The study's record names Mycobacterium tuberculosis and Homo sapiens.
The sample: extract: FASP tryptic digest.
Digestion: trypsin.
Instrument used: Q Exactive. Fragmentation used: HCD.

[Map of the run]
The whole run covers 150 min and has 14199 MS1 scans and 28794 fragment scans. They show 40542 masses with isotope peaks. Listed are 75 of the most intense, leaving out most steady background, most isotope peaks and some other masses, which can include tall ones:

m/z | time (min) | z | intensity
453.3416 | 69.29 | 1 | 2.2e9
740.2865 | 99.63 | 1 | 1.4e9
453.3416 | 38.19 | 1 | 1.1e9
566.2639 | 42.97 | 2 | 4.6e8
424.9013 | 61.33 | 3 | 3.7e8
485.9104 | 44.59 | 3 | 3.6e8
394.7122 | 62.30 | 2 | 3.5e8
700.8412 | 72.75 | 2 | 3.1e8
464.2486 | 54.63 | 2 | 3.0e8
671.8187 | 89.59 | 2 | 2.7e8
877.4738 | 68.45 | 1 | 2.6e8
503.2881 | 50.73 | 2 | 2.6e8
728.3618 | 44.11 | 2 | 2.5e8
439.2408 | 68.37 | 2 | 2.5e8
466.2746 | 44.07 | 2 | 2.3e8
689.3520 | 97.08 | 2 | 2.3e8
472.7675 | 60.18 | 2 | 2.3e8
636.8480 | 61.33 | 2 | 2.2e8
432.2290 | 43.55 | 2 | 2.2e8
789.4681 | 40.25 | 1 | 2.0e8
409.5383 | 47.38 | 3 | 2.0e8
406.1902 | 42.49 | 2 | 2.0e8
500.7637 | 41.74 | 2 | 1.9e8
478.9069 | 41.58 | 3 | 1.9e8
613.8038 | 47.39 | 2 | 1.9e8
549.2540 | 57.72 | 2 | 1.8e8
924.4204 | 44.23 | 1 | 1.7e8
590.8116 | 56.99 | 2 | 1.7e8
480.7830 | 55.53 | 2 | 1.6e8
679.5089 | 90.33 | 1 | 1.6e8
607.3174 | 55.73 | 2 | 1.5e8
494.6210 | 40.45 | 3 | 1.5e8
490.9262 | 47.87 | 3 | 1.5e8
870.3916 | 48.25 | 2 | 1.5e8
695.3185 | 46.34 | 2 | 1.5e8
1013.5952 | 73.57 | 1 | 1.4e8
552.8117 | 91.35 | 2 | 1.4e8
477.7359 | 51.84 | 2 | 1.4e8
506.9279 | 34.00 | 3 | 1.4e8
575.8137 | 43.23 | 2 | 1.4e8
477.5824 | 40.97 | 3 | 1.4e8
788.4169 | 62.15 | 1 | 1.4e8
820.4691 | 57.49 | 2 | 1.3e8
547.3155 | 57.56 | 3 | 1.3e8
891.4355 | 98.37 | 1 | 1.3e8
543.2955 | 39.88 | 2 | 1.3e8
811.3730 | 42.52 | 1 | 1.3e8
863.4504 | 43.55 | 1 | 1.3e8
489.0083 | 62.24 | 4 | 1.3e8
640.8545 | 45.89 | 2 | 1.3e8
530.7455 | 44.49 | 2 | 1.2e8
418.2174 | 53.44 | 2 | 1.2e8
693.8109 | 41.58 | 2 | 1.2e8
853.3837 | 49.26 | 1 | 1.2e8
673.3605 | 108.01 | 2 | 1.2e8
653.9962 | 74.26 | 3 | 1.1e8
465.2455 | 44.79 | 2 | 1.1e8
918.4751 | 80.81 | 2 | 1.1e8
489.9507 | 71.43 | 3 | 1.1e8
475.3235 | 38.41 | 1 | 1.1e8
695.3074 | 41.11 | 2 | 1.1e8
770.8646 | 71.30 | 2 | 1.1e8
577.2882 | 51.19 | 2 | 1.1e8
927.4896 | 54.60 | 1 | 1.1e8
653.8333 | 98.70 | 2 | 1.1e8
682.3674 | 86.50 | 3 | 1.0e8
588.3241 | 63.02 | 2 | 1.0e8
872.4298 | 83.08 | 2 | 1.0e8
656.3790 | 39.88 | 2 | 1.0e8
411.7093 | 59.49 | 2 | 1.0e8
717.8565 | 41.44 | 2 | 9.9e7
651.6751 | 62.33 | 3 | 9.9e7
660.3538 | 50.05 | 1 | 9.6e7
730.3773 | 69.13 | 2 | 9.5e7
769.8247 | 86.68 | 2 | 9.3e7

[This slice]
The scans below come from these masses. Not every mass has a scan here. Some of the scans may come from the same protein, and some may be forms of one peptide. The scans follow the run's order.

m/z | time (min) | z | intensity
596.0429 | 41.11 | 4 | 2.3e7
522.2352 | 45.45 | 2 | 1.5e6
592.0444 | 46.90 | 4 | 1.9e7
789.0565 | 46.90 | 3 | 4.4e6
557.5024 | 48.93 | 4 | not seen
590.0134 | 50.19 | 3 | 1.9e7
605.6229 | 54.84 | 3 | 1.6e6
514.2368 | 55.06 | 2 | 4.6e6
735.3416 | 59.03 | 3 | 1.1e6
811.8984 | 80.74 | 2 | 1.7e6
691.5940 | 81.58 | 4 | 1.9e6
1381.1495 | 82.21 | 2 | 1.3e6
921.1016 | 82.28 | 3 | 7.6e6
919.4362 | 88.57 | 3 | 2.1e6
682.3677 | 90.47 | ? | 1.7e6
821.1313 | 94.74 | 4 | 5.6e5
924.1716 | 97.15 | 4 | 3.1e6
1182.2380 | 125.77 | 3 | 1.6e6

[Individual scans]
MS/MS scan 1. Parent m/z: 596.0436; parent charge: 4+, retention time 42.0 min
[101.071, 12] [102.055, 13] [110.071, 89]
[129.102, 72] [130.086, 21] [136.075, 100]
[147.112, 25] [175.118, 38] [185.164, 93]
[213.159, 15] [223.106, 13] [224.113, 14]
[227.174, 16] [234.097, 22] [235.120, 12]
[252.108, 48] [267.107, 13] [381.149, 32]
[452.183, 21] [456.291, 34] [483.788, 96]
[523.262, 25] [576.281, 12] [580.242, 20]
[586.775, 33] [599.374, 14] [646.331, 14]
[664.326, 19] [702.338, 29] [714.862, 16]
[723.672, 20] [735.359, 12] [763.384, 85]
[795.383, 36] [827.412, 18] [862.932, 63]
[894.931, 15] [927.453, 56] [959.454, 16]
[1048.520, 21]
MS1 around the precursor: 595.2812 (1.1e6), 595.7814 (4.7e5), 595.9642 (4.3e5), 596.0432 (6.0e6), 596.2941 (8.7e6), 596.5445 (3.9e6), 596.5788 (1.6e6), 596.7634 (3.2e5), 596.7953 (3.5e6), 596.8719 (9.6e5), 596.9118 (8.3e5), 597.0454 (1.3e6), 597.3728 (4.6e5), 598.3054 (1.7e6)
Annotation: 175.118 -> y1 +R | 795.383 -> y13(2+) | 894.931 -> y15(2+) +AQ | 959.454 -> y16(2+) +E | 723.672 -> y19(3+) +GGH | 213.159 -> b2 +IV | 1048.520 -> y9-CH4SO | 763.384 -> y13-CH4SO(2+) | 862.932 -> y15-CH4SO(2+) | 927.453 -> y16-CH4SO(2+) | 646.331 -> b7-H2O | 185.164 -> a2 | 252.108 -> GGH internal | 381.149 -> GGHE internal | 101.071 -> Imm-Q | 102.055 -> Imm-E | 110.071 -> Imm-H | 136.075 -> Imm-Y
Matches:
- IVGGHEAQPHSRPYM[+15.9949]ASLQMR - 65%
- IVGGHEAQPHSRPYMASLQM[+15.9949]R - 15%
Localization is not certain.

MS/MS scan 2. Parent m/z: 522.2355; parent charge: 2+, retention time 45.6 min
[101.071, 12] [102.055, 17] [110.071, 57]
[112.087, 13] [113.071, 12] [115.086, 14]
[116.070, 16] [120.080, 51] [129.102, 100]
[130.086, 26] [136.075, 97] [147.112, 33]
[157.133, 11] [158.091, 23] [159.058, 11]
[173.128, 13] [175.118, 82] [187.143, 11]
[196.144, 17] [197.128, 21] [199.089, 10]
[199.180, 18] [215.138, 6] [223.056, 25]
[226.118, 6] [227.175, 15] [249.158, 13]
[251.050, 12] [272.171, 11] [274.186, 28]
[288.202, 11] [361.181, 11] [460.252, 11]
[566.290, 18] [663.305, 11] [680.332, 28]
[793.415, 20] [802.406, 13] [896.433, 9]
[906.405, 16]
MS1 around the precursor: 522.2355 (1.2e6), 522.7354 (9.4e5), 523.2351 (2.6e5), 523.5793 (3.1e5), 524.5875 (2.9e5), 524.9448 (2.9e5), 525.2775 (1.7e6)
Annotation: 175.118 -> y1 +R | 274.186 -> y2 +V | 566.290 -> y4 +YE | 680.332 -> y5 +N | 793.415 -> y6 +L | 896.433 -> y7 +C | 251.050 -> b2 +M[+15.9949]C | 158.091 -> y1-NH3 | 663.305 -> y5-NH3 | 223.056 -> a2 | 102.055 -> Imm-E | 112.087 -> Imm-R-NH3 | 136.075 -> Imm-Y
Matches:
- M[+15.9949]CLNYEVR - 99%

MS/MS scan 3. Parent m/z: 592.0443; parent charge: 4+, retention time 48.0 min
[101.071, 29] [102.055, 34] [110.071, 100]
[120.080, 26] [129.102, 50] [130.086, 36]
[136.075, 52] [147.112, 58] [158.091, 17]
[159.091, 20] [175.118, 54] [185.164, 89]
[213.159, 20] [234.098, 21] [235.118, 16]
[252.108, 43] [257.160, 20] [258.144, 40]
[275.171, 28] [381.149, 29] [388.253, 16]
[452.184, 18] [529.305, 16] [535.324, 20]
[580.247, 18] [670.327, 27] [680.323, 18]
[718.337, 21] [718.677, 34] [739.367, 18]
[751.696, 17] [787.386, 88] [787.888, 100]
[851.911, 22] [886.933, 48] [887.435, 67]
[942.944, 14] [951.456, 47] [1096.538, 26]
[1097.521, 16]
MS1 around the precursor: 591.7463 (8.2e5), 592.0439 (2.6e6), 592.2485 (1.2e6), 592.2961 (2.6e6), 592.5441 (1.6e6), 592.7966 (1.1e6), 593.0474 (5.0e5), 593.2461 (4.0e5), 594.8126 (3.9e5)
Annotation: 175.118 -> y1 +R | 670.327 -> y11(2+) | 787.386 -> y13(2+) +PH | 886.933 -> y15(2+) +AQ | 951.456 -> y16(2+) +E | 680.323 -> y17(3+) +H | 718.337 -> y19(3+) +GG | 213.159 -> b2 +IV | 158.091 -> y1-NH3 | 942.944 -> y16-NH3(2+) | 185.164 -> a2 | 235.118 -> PH internal | 252.108 -> GGH internal | 381.149 -> GGHE internal | 101.071 -> Imm-Q | 102.055 -> Imm-E | 110.071 -> Imm-H | 136.075 -> Imm-Y | 718.677 -> y19(3+) isotope | 787.888 -> y13(2+) isotope | 887.435 -> y15(2+) isotope
Matches:
- IVGGHEAQPHSRPYMASLQMR - 90%

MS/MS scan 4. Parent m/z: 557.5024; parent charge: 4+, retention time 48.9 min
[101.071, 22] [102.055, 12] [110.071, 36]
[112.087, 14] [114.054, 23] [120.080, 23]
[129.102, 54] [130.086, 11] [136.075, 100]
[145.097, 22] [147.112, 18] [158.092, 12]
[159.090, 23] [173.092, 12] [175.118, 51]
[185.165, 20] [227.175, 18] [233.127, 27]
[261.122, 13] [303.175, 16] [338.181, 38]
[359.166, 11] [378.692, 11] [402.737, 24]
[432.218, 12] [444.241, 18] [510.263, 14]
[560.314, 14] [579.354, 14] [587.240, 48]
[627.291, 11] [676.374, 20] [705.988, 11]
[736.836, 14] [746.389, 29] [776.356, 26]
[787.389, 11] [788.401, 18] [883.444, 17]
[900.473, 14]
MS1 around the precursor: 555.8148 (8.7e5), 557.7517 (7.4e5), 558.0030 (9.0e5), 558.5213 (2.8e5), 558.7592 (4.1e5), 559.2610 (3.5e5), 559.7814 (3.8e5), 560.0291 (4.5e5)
Annotation: 175.118 -> y1 +R | 303.175 -> y2 +Q | 432.218 -> y3 +E | 560.314 -> y4 +K | 746.389 -> y5 +W | 883.444 -> y6 +H | 736.836 -> y11(2+) | 114.054 -> b1 +[+42.0106]-A | 587.240 -> b5 | 158.092 -> y1-NH3 | 627.291 -> y9-NH3(2+) | 359.166 -> DSR internal | 101.071 -> Imm-Q | 102.055 -> Imm-E | 110.071 -> Imm-H | 112.087 -> Imm-R-NH3 | 159.090 -> Imm-W
Matches:
- [+42.0106]-ADSRDPASDQMQHWKEQR - 99%

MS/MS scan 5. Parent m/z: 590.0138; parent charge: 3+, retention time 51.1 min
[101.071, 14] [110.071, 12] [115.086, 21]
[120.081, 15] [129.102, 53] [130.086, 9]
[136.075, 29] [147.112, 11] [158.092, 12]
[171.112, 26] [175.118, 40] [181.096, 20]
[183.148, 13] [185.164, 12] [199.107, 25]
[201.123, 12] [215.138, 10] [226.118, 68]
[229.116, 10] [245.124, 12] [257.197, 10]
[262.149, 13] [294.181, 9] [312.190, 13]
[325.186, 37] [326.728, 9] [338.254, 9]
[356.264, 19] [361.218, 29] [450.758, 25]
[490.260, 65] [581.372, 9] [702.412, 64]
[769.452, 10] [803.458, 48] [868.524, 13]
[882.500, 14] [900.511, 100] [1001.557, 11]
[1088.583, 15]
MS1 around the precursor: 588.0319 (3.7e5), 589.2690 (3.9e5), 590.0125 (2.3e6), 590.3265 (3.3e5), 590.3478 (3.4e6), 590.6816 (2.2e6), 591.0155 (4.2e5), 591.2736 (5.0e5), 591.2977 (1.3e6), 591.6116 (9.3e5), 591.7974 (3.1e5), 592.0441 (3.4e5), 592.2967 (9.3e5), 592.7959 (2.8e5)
Annotation: 175.118 -> y1 +R | 262.149 -> y2 +S | 490.260 -> y4 +LD | 900.511 -> y8 | 450.758 -> y8(2+) | 171.112 -> b2 +IG | 868.524 -> b8 | 158.092 -> y1-NH3 | 245.124 -> y2-NH3 | 882.500 -> y8-H2O | 325.186 -> LNP internal | 120.081 -> Imm-F
Matches:
- IGFLNPLLSLPLLDSR - 80%

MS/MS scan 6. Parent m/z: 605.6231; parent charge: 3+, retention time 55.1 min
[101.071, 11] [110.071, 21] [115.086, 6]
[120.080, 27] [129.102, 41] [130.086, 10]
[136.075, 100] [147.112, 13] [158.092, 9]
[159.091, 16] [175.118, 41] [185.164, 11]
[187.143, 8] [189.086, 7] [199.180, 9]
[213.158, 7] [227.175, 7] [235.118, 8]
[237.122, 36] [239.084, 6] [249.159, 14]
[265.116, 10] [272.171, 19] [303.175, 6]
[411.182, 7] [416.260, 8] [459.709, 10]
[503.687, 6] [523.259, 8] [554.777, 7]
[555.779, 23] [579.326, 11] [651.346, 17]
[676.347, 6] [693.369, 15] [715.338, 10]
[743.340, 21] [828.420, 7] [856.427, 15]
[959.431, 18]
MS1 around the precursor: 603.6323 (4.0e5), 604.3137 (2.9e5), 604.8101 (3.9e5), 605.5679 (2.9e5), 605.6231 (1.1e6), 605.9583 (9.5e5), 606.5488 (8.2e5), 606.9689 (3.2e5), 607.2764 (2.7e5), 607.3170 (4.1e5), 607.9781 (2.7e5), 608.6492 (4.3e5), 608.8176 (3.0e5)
Annotation: 175.118 -> y1 +R | 416.260 -> y3 +QI | 579.326 -> y4 +Y | 693.369 -> y5 +N | 743.340 -> b7 | 856.427 -> b8 +L | 959.431 -> b9 +C | 158.092 -> y1-NH3 | 676.347 -> y5-NH3 | 101.071 -> Imm-Q | 136.075 -> Imm-Y
Matches:
- NREQASGLCYNYQIR - 99%

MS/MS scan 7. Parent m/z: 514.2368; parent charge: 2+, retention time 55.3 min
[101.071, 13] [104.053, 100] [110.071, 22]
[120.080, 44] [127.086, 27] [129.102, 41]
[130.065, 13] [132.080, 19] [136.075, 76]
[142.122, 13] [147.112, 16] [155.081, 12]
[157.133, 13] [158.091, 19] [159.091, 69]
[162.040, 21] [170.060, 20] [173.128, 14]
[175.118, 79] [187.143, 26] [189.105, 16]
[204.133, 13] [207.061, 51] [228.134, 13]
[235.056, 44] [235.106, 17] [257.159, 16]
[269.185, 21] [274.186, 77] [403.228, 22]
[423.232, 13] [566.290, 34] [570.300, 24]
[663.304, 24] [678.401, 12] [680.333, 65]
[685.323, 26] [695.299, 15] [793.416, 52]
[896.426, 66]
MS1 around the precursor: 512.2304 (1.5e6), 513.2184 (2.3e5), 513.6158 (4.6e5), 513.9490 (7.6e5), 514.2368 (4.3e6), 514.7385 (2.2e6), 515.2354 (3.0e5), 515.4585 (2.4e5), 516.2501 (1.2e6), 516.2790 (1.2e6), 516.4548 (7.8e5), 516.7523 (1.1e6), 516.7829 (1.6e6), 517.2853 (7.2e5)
Compared with scan 2, the neutral mass is about 16.00 Da lighter. The peaks in common include that scan's y1, y2, y4, y5, y6 and y7. Shifted by that mass: scan 2's b2 to 235.056.
Annotation: 175.118 -> y1 +R | 274.186 -> y2 +V | 403.228 -> y3 +E | 566.290 -> y4 +Y | 680.333 -> y5 +N | 793.416 -> y6 +L | 896.426 -> y7 +C | 235.056 -> b2 +MC | 158.091 -> y1-NH3 | 257.159 -> y2-NH3 | 663.304 -> y5-NH3 | 207.061 -> a2 | 228.134 -> LN internal | 104.053 -> Imm-M | 136.075 -> Imm-Y
Matches:
- MCLNYEVR - 99%

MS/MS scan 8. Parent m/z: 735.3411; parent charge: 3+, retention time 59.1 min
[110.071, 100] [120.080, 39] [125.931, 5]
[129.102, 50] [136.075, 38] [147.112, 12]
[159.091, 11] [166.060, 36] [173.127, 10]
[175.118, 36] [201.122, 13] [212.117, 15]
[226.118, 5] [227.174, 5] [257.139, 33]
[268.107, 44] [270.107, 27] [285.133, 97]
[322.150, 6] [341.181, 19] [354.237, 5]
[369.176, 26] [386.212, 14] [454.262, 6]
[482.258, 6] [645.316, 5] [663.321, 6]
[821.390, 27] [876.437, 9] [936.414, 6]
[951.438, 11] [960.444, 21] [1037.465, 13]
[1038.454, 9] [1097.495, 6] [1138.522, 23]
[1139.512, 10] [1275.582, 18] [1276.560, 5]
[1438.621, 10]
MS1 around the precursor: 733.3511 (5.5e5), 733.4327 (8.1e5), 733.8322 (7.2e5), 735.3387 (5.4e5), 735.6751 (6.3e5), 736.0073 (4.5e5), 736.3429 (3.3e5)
Annotation: 175.118 -> y1 +R | 663.321 -> y7 | 821.390 -> y9 +GT | 936.414 -> y10 +D | 1037.465 -> y11 +T | 1438.621 -> y14 +YHT | 960.444 -> y19(2+) | 285.133 -> b2 +FH | 645.316 -> y7-H2O | 951.438 -> y19-H2O(2+) | 257.139 -> a2 | 173.127 -> IS-CO internal | 201.122 -> IS internal | 270.107 -> PGD internal | 369.176 -> PGDV internal | 482.258 -> PGDVI internal | 110.071 -> Imm-H | 120.080 -> Imm-F | 136.075 -> Imm-Y
Matches:
- FHPGDVIYHTTDGTGGCISAR - 90%

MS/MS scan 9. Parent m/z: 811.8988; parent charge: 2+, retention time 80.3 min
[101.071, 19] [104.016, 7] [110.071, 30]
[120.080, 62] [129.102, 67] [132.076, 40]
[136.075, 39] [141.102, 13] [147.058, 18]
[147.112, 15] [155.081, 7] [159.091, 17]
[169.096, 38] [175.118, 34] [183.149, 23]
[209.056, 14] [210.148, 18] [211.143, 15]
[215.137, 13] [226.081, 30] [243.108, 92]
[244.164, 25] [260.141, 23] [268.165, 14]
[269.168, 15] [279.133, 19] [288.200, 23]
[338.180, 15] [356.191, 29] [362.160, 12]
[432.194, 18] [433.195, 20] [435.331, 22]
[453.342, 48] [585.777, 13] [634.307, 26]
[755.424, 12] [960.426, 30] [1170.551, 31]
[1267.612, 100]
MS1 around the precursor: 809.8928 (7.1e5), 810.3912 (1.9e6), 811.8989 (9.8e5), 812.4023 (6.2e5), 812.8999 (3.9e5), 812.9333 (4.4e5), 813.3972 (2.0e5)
Annotation: 175.118 -> y1 +R | 288.200 -> y2 +I | 960.426 -> y7 | 1170.551 -> y9 +PI | 585.777 -> y9(2+) | 1267.612 -> y10 +P | 634.307 -> y10(2+) | 243.108 -> b2 +NQ | 356.191 -> b3 +L | 226.081 -> b2-NH3 | 338.180 -> b3-H2O | 183.149 -> LP-CO internal | 211.143 -> LP internal | 101.071 -> Imm-Q | 136.075 -> Imm-Y
Matches:
- NQLPPICYNYEIR - 99%

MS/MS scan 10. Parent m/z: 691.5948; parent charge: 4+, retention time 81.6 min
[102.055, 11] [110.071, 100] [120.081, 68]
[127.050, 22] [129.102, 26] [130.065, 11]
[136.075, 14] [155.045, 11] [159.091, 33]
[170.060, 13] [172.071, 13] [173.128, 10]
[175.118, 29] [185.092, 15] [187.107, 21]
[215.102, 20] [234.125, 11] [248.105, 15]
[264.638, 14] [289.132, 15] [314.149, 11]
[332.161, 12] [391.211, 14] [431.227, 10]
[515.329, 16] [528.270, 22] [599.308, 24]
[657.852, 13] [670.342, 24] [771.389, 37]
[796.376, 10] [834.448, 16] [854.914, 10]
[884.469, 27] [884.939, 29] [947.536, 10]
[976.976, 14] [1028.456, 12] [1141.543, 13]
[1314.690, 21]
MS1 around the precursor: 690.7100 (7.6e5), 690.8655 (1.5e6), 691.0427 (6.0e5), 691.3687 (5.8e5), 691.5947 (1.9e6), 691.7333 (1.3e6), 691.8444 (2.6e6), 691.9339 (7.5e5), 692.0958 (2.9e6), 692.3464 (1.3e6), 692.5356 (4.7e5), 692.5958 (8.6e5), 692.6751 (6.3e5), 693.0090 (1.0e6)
Annotation: 175.118 -> y1 +R | 391.211 -> y3 +CL | 528.270 -> y4 +H | 264.638 -> y4(2+) | 599.308 -> y5 +A | 670.342 -> y6 +A | 771.389 -> y7 +T | 884.469 -> y8 +L | 1314.690 -> y12 | 657.852 -> y12(2+) | 172.071 -> b2 +GN | 155.045 -> b2-NH3 | 185.092 -> PS internal | 314.149 -> PSF-H2O internal | 332.161 -> PSF internal | 431.227 -> PSFV internal | 110.071 -> Imm-H | 120.081 -> Imm-F
Matches:
- GNPGSHFC[+71.0371]GGTLIHPSFVLTAAHCLR - 30%

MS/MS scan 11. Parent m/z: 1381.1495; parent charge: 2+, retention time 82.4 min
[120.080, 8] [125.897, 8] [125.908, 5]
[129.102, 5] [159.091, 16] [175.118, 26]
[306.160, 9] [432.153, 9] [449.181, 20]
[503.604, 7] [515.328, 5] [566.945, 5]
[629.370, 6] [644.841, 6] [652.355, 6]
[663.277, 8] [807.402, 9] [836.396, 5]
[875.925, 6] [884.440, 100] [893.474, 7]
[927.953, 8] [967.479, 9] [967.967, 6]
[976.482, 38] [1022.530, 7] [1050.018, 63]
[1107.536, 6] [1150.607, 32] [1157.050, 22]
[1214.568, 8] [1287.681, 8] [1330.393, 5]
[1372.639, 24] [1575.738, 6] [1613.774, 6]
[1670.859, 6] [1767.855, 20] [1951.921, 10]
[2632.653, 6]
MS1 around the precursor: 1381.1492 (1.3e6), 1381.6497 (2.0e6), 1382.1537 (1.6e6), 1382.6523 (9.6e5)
Annotation: 175.118 -> y1 +R | 515.328 -> y4 +NII | 629.370 -> y5 +N | 893.474 -> y7 +TY | 1022.530 -> y8 +E | 1150.607 -> y9 +K | 1613.774 -> y14 | 807.402 -> y14(2+) | 1767.855 -> y16 +PG | 884.440 -> y16(2+) | 927.953 -> y17(2+) +S | 976.482 -> y18(2+) +P | 1050.018 -> y19(2+) +F | 1107.536 -> y20(2+) +D | 1157.050 -> y21(2+) +V | 1214.568 -> y22(2+) +D | 449.181 -> b3 +WFD | 663.277 -> b5 +VD | 875.925 -> y16-NH3(2+) | 967.479 -> y18-H2O(2+) | 967.967 -> y18-NH3(2+) | 306.160 -> a2 | 1372.639 -> prec-NH3(2+) | 120.080 -> Imm-F | 159.091 -> Imm-W
Matches:
- WFDVDFPSPGPHGGDKETYNNIIR - 99%

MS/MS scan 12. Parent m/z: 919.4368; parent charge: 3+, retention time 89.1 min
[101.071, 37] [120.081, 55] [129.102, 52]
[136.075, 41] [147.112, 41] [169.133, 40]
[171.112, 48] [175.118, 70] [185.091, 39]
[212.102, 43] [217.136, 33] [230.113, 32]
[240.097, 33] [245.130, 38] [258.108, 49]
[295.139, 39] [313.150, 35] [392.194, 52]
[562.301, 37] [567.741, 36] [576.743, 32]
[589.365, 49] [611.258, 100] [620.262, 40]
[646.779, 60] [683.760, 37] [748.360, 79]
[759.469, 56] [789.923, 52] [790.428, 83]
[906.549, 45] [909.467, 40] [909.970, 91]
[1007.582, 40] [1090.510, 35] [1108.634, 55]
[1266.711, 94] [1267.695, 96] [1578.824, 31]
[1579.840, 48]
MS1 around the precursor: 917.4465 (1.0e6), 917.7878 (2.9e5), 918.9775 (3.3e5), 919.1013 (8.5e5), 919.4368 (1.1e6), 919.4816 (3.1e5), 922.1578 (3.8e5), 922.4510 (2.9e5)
Annotation: 147.112 -> y1 +K | 392.194 -> y4 +ACA | 562.301 -> y6 +AV | 748.360 -> y8 +AD | 1090.510 -> y11 +DNI | 129.102 -> y1-H2O | 171.112 -> a2 | 101.071 -> Imm-Q
Matches:
- TPGAVNACHLSCSALLQDNIADAVACAK - 60%

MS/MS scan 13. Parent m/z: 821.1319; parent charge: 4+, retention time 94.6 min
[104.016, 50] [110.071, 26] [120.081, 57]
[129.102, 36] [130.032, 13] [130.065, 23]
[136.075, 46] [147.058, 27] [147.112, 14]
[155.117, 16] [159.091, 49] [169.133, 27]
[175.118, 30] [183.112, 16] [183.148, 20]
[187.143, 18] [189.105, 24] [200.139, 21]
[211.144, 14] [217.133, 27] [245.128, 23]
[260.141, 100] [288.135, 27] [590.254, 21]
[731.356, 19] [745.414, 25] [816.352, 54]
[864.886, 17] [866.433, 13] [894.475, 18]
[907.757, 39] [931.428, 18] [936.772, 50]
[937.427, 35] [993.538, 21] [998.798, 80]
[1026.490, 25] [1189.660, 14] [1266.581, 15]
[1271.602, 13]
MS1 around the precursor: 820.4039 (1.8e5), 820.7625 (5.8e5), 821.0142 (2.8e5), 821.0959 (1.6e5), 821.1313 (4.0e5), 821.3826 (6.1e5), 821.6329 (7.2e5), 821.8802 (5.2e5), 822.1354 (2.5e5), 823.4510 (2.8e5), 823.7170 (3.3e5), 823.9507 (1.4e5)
Annotation: 175.118 -> y1 +R | 745.414 -> y6 | 1266.581 -> y11 | 731.356 -> y20(3+) | 907.757 -> y24(3+) | 936.772 -> y25(3+) +S | 998.798 -> y26(3+) +W | 288.135 -> b2 +C[+71.0371]L | 147.058 -> a1 | 260.141 -> a2 | 120.081 -> Imm-F | 159.091 -> Imm-W
Matches:
- C[+71.0371]LWSPWMDVSRPGRGTDSGDFDTLENLR - 40%

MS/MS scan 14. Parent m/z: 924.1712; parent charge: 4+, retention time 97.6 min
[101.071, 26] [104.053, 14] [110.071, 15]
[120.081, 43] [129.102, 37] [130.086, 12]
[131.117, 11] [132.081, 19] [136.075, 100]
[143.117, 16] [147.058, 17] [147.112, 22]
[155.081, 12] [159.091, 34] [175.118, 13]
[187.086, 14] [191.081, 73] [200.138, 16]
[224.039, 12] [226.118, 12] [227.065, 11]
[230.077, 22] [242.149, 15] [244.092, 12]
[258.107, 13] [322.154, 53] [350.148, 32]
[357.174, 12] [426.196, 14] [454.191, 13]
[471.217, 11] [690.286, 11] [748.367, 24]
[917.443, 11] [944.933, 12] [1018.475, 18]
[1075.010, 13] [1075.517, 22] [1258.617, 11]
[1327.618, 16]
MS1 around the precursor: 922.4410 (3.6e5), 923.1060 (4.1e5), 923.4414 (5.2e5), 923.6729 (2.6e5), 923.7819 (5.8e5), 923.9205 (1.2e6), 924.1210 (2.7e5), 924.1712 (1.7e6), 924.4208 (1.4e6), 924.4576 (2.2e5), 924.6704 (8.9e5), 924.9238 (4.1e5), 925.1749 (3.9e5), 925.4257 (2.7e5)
Annotation: 147.112 -> y1 +K | 748.367 -> y8 | 350.148 -> b2 +YW | 129.102 -> y1-H2O | 130.086 -> y1-NH3 | 200.138 -> y2-H2O | 322.154 -> a2 | 226.118 -> PGA internal | 242.149 -> AVA internal | 258.107 -> ADA internal | 357.174 -> LQD internal | 471.217 -> LQDN internal | 101.071 -> Imm-Q | 110.071 -> Imm-H | 136.075 -> Imm-Y | 159.091 -> Imm-W
Matches:
- YWC[+71.0371]NDGKTPGAVNACHLSCSALLQDNIADAVACAK - 25%

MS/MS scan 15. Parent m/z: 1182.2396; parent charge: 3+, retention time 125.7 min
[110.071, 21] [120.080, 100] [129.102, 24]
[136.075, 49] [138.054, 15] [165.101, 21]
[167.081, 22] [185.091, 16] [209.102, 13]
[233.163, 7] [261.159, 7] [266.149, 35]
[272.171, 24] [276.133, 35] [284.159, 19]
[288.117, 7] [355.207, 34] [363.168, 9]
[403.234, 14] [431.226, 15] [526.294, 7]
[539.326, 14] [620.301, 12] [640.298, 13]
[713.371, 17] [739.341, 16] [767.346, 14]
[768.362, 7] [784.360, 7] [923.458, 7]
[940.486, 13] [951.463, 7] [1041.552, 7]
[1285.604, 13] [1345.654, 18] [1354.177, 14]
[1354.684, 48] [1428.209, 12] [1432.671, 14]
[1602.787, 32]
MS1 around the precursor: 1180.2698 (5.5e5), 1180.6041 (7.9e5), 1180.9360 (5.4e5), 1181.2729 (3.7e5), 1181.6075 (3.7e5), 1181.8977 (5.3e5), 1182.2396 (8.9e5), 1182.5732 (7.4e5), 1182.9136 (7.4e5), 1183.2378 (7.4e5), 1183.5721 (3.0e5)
Annotation: 355.207 -> y3 +HAK | 539.326 -> y5 +AI | 276.133 -> b2 +FQ | 363.168 -> b3 +S | 620.301 -> b6 +SAV | 767.346 -> b7 +M[+15.9949] | 951.463 -> b9 +AL | 129.102 -> y1-H2O | 739.341 -> a7 | 923.458 -> a9 | 110.071 -> Imm-H | 120.080 -> Imm-F | 136.075 -> Imm-Y
Matches:
- FQSSAVM[+15.9949]ALQEAREAYLVGLFEDTN[+0.9840]LCAIHAK isolated at M+2 - 35%
- FQSSAVM[+15.9949]ALQ[+0.9840]EAREAYLVGLFEDTNLCAIHAK isolated at M+2 - 10%
- FQSSAVM[+15.9949]ALQEAREAYLVGLFEDTNLCAIHAK isolated at M+3 - 10%
The extra dalton could be deamidation or an isotope peak.

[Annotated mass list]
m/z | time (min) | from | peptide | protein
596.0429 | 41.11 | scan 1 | IVGGHEAQPHSRPYM[+15.9949]ASLQMR (uncertain) | PRTN3, if the peptide is right
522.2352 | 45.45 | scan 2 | M[+15.9949]CLNYEVR | MUC5AC
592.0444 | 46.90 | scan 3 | IVGGHEAQPHSRPYMASLQMR | PRTN3
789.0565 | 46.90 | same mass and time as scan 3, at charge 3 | IVGGHEAQPHSRPYMASLQMR | PRTN3
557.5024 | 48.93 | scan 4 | [+42.0106]-ADSRDPASDQMQHWKEQR | CAT
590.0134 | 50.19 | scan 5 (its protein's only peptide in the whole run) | IGFLNPLLSLPLLDSR (uncertain) | UTS2, if the peptide is right (rests on one peptide)
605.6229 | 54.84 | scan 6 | NREQASGLCYNYQIR | MUC5AC
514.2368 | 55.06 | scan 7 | MCLNYEVR | MUC5AC
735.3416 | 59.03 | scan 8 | FHPGDVIYHTTDGTGGCISAR | MUC5AC
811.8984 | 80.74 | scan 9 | NQLPPICYNYEIR | MUC5AC
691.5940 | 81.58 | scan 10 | GNPGSHFC[+71.0371]GGTLIHPSFVLTAAHCLR (only a guess) | PRTN3, if the peptide is right
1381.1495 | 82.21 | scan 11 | WFDVDFPSPGPHGGDKETYNNIIR | MUC5AC
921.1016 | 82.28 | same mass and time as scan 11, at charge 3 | WFDVDFPSPGPHGGDKETYNNIIR | MUC5AC
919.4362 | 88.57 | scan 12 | TPGAVNACHLSCSALLQDNIADAVACAK (uncertain) | LYZ, if the peptide is right
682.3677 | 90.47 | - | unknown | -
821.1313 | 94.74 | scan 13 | C[+71.0371]LWSPWMDVSRPGRGTDSGDFDTLENLR (only a guess) | MUC5AC, if the peptide is right
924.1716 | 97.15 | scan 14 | YWC[+71.0371]NDGKTPGAVNACHLSCSALLQDNIADAVACAK (only a guess) | LYZ, if the peptide is right
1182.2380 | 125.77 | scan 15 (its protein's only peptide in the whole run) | FQSSAVM[+15.9949]ALQEAREAYLVGLFEDTN[+0.9840]LCAIHAK isolated at M+2 (only a guess) | H3-7, if the peptide is right (rests on one peptide)

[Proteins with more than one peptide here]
- Scans 2, 6, 7, 8, 9 and 11: 5 peptides of Mucin-5AC (MUC5AC, P98088). These scans cover residues 1284-1304, 1458-1472, 1655-1667, 1752-1775 and 1830-1837 of its 5654 residues. Scan 13 may belong here too.